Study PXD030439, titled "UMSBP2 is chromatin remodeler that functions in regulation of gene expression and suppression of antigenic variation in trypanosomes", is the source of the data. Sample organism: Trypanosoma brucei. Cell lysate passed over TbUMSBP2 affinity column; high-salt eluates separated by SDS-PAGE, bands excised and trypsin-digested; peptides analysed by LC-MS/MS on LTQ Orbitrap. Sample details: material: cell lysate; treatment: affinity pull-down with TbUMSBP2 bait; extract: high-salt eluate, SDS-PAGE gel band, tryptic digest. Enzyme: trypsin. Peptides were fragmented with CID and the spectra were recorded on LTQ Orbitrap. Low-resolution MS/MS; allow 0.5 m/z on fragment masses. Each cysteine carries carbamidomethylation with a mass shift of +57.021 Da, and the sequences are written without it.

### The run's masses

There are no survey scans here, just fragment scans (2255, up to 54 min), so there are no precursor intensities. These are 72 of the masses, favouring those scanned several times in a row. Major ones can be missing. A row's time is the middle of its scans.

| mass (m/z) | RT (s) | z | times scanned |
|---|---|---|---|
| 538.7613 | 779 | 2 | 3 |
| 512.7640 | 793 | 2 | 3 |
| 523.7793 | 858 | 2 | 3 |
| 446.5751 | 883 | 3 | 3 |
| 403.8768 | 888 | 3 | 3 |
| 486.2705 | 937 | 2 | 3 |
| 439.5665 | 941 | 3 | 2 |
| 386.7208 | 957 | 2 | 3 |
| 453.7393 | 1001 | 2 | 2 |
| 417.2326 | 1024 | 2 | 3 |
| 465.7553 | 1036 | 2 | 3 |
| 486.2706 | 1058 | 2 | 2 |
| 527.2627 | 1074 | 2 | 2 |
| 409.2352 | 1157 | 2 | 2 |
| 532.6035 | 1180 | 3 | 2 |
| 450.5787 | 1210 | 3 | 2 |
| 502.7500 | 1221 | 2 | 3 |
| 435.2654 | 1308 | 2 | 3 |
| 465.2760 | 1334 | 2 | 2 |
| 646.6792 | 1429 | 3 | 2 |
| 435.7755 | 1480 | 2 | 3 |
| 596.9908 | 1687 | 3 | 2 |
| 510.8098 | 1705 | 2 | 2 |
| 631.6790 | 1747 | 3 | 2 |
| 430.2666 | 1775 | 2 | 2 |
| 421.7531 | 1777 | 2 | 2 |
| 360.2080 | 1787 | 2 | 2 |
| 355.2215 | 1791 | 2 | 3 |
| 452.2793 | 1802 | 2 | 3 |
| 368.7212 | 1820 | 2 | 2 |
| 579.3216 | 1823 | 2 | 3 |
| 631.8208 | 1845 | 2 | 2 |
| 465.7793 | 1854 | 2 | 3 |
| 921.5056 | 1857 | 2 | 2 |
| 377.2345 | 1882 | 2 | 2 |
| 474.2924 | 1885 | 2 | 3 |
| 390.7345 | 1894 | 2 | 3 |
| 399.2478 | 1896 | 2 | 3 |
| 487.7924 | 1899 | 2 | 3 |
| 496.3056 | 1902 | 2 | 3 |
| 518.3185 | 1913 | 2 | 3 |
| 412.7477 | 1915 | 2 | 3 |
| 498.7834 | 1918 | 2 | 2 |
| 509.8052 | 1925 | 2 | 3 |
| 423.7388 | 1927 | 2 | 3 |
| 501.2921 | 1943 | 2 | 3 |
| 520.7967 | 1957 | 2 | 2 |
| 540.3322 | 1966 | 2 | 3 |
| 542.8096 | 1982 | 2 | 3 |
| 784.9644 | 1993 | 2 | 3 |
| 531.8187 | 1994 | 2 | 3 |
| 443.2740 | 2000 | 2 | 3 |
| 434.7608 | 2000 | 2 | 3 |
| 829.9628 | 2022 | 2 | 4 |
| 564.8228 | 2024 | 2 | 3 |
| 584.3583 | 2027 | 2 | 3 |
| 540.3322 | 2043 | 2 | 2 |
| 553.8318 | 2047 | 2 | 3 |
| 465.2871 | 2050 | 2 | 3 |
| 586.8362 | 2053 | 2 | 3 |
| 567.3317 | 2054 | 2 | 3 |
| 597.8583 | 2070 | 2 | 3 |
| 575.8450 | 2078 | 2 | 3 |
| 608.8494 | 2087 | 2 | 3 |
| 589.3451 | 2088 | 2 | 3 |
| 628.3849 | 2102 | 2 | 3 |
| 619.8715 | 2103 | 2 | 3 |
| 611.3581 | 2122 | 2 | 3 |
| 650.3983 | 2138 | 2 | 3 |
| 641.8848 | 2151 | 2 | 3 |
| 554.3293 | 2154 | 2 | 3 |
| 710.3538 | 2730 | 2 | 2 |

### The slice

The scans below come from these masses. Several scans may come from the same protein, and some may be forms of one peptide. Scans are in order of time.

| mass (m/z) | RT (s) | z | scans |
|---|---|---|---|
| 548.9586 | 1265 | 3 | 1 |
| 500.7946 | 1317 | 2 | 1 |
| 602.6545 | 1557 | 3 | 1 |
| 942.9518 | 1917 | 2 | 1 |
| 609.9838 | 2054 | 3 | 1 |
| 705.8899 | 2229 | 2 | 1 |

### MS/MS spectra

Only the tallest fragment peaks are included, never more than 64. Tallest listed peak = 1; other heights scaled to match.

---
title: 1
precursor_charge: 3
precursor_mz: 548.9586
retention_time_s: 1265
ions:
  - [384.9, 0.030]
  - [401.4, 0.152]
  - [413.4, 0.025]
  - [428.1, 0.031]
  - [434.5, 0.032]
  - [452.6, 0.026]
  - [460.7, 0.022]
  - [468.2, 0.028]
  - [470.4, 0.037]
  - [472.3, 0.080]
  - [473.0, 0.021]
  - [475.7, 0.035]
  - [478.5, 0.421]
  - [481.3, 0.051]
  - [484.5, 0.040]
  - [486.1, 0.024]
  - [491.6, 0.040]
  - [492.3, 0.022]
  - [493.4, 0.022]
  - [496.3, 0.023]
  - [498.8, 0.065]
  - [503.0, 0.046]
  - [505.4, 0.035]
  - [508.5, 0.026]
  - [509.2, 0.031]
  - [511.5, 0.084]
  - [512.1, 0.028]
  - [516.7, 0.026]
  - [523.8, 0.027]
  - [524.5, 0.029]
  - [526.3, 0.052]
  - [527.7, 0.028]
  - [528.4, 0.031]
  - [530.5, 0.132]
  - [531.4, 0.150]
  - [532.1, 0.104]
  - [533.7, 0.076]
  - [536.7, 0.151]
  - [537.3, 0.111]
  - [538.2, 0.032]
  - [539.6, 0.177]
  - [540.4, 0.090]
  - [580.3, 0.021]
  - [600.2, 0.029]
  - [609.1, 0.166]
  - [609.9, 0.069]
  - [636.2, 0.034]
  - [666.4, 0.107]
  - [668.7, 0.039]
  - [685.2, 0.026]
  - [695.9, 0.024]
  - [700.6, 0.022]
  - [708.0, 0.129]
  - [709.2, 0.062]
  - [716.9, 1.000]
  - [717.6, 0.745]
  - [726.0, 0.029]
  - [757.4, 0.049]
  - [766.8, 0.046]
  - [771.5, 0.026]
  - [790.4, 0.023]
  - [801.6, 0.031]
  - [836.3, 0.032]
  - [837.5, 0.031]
Peaks accounted for: 609.1 -> y10++ | 666.4 -> y11++ +D | 716.9 -> y12++ +T | 478.5 -> y12+++ | 511.5 -> y13+++ +V | 708.0 -> y12-H2O++ | 401.4 -> y6++ or a4+
Candidate peptides:
* LVTDDGKDIEEVRR: low, 55%

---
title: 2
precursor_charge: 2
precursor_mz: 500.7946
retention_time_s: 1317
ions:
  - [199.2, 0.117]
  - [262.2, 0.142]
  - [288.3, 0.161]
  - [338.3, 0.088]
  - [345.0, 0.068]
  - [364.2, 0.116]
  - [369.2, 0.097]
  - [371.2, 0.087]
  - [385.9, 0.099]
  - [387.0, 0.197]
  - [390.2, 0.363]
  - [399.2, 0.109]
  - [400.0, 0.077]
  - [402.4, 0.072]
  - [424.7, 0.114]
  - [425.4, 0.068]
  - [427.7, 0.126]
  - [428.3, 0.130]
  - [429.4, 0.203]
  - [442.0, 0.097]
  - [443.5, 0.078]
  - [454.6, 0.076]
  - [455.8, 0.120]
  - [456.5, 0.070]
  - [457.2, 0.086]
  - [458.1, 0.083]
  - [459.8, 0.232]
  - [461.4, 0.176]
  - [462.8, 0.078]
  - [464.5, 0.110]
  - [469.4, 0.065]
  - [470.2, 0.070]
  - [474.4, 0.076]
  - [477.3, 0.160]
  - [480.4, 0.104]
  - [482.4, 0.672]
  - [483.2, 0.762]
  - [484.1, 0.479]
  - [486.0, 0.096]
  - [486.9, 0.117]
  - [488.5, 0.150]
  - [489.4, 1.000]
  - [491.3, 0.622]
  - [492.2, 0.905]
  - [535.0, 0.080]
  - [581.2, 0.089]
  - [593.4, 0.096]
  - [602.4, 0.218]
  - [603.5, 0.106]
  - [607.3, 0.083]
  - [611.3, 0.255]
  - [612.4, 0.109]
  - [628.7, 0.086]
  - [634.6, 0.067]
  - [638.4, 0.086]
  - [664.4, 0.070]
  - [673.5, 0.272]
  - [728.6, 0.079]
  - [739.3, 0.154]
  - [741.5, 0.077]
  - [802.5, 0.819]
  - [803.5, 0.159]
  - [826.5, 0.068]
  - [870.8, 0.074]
Peaks accounted for: 262.2 -> y2+ +SR | 390.2 -> y3+ +Q | 489.4 -> y4+ +V | 602.4 -> y5+ +L | 673.5 -> y6+ +A | 802.5 -> y7+ +E | 199.2 -> b2+ +VV | 399.2 -> b4+ +EA | 611.3 -> b6+ +LV | 826.5 -> b8+ +QS | 593.4 -> b6-H2O+ | 492.2 -> parent-H2O++ | 603.5 -> y5+ 13C | 612.4 -> b6+ 13C | 803.5 -> y7+ 13C
Candidate peptides:
* VVEALVQSR: high, 99%

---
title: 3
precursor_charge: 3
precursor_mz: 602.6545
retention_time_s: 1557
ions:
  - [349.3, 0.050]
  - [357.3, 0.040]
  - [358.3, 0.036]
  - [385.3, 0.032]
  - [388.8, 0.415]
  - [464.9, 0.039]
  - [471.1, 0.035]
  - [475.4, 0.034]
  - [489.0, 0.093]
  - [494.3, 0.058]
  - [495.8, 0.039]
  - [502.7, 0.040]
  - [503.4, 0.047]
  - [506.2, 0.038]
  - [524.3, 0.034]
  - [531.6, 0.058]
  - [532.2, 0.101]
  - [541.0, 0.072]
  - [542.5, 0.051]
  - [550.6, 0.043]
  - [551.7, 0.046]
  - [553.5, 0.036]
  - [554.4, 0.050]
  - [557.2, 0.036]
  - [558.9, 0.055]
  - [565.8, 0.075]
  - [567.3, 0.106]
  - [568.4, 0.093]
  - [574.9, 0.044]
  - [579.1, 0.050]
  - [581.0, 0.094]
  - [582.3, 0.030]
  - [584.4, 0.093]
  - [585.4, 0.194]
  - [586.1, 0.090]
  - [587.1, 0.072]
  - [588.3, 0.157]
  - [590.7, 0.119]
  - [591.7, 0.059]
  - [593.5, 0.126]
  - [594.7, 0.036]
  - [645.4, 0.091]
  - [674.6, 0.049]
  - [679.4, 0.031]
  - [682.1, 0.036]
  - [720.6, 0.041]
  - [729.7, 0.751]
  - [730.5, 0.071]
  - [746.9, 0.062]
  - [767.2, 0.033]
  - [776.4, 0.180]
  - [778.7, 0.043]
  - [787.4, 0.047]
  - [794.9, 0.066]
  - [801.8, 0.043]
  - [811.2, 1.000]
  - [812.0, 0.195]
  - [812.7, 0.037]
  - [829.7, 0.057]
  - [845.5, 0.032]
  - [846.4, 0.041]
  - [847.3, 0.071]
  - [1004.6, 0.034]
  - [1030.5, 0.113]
Peaks accounted for: 679.4 -> y5+ | 776.4 -> y6+ +P | 388.8 -> y6++ | 567.3 -> y9++ +LQD | 729.7 -> y12++ +PEV | 811.2 -> y13++ +Y | 349.3 -> b3+ +GKY | 787.4 -> b7+ | 1030.5 -> b9+ +QD | 532.2 -> y4-H2O+
Candidate peptides:
* GKYPEVLQDPEFQKK: high, 99%

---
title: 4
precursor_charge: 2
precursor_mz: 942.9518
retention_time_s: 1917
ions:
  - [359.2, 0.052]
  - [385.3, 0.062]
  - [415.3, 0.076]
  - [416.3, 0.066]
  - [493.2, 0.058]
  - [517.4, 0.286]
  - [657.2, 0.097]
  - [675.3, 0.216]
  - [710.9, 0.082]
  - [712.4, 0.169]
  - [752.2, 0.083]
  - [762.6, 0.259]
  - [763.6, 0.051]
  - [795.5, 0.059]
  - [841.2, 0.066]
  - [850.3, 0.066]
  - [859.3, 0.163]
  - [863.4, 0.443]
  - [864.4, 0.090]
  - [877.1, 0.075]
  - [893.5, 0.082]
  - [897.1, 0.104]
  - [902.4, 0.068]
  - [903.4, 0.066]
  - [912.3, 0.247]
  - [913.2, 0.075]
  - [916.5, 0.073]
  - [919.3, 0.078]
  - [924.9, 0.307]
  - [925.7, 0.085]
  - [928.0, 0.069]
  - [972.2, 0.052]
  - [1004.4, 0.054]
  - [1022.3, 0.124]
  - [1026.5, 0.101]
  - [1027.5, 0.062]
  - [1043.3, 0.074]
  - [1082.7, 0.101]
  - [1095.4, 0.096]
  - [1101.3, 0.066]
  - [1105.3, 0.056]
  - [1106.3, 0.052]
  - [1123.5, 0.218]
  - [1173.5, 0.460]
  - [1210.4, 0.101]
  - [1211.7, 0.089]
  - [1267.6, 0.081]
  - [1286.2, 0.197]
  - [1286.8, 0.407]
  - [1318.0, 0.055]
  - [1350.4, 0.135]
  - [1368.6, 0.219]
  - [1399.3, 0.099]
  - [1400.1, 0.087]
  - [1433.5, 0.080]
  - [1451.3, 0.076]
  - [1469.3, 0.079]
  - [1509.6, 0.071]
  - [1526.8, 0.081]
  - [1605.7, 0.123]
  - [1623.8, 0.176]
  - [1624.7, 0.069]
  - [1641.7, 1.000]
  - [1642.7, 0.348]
Peaks accounted for: 359.2 -> y3+ +DPK | 517.4 -> y5+ +TG | 675.3 -> y7+ +GT | 863.4 -> y9+ +TS | 1026.5 -> y10+ +Y | 1173.5 -> y11+ +M(+15.99) | 415.3 -> b4+ | 712.4 -> b7+ +ALI | 859.3 -> b8+ +M(+15.99) | 1123.5 -> b10+ +YT | 1210.4 -> b11+ +S | 1267.6 -> b12+ +G | 1368.6 -> b13+ +T | 1641.7 -> b16+ +TGD | 1004.4 -> b9-H2O+ | 1509.6 -> b15-NH3+ | 864.4 -> y9+ 13C | 1027.5 -> y10+ 13C | 1642.7 -> b16+ 13C
Candidate peptides:
* ADDLALIM(+15.99)YTSGTTGDPK: high, 99%

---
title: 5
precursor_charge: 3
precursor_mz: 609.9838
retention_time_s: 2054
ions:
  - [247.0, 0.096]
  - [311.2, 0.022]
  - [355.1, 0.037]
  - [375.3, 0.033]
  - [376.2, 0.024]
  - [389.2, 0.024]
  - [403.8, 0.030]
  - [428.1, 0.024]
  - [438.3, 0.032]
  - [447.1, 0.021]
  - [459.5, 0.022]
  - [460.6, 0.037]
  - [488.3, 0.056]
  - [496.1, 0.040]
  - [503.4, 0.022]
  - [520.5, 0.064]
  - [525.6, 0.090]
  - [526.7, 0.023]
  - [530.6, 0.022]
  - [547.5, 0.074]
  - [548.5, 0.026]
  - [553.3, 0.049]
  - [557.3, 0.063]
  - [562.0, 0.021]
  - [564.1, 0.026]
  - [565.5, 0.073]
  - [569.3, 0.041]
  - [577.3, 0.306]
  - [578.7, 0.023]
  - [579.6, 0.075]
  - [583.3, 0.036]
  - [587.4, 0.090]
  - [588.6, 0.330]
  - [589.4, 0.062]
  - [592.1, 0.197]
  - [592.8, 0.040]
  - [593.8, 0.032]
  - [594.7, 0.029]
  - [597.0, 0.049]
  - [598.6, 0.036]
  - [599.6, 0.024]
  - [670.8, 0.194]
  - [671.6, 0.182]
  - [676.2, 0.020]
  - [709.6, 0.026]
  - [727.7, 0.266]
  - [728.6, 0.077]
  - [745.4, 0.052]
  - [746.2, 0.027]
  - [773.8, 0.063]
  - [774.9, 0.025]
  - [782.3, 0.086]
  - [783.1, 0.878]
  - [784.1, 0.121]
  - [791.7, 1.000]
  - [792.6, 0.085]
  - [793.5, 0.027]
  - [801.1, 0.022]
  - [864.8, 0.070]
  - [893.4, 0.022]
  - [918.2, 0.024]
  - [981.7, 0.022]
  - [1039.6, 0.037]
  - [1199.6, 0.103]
Peaks accounted for: 503.4 -> y4+ | 745.4 -> y7+ +GGK | 1039.6 -> y9+ +FF | 520.5 -> y9++ | 670.8 -> y12++ +VSD | 727.7 -> y13++ +L | 791.7 -> y14++ +Q | 577.3 -> y15+++ +M(+15.99) | 247.0 -> b2+ +VM(+15.99) | 375.3 -> b3+ +Q | 488.3 -> b4+ +L | 587.4 -> b5+ +V | 746.2 -> y7+ 13C
Candidate peptides:
* VM(+15.99)QLVSDFFGGKELNK: high, 99%

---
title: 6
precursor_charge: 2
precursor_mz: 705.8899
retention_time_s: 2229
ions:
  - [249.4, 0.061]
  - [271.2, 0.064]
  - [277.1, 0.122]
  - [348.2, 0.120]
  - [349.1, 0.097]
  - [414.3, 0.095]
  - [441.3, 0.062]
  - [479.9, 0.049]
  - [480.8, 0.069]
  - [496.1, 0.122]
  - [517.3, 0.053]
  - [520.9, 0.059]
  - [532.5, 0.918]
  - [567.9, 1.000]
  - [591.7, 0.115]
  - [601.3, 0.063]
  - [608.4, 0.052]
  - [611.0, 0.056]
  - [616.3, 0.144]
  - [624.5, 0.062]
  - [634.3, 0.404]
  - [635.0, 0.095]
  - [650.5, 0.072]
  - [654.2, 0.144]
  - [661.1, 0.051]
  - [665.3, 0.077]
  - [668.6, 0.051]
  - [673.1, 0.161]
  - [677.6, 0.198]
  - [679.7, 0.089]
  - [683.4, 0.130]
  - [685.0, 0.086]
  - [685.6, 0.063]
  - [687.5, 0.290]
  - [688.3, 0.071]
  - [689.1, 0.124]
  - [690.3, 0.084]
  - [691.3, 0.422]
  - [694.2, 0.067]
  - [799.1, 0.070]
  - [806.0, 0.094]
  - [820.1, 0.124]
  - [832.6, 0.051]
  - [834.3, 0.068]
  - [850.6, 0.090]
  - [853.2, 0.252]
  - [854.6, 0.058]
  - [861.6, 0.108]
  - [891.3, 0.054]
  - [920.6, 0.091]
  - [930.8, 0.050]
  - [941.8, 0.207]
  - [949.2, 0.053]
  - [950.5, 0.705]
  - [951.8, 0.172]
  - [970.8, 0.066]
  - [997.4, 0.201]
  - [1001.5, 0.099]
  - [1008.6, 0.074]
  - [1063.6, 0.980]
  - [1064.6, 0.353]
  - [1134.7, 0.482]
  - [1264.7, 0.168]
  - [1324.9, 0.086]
Peaks accounted for: 414.3 -> y4+ | 1063.6 -> y9+ | 532.5 -> y9++ | 1134.7 -> y10+ +A | 567.9 -> y10++ | 277.1 -> b2+ +LY | 348.2 -> b3+ +A | 850.6 -> b7+ | 997.4 -> b8+ +F | 1264.7 -> b11+ +PAV | 832.6 -> b7-H2O+ | 1064.6 -> y9+ 13C
Candidate peptides:
* LYAPLYEFPAVK: fairly high, 90%

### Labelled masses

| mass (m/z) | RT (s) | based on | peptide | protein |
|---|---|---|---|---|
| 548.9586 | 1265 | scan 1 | LVTDDGKDIEEVRR (uncertain) | Fatty acyl CoA synthetase 3 (Q38FB8), if the peptide is right |
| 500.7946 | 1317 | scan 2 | VVEALVQSR | DNA polymerase alpha subunit B (Q381U6) |
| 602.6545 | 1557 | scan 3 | GKYPEVLQDPEFQKK | Fatty acyl CoA synthetase 3 (Q38FB8) |
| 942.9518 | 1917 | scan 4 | ADDLALIM(+15.99)YTSGTTGDPK | Fatty acyl CoA synthetase 3 (Q38FB8) |
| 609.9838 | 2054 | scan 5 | VM(+15.99)QLVSDFFGGKELNK | Heat shock 70 kDa protein 4 (P11145) |
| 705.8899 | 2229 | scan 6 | LYAPLYEFPAVK | DNA polymerase alpha subunit B (Q381U6) |

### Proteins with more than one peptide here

- Scans 2 and 6: 2 peptides of DNA polymerase alpha subunit B (Tb11.01.6520, Q381U6). These scans cover residues 449-469 of its 648 residues.
- Scans 3 and 4: 2 peptides of Fatty acyl CoA synthetase 3 (Tb09.160.2810, Q38FB8). These scans cover residues 264-281 and 624-638 of its 702 residues. Scan 1 may belong here too.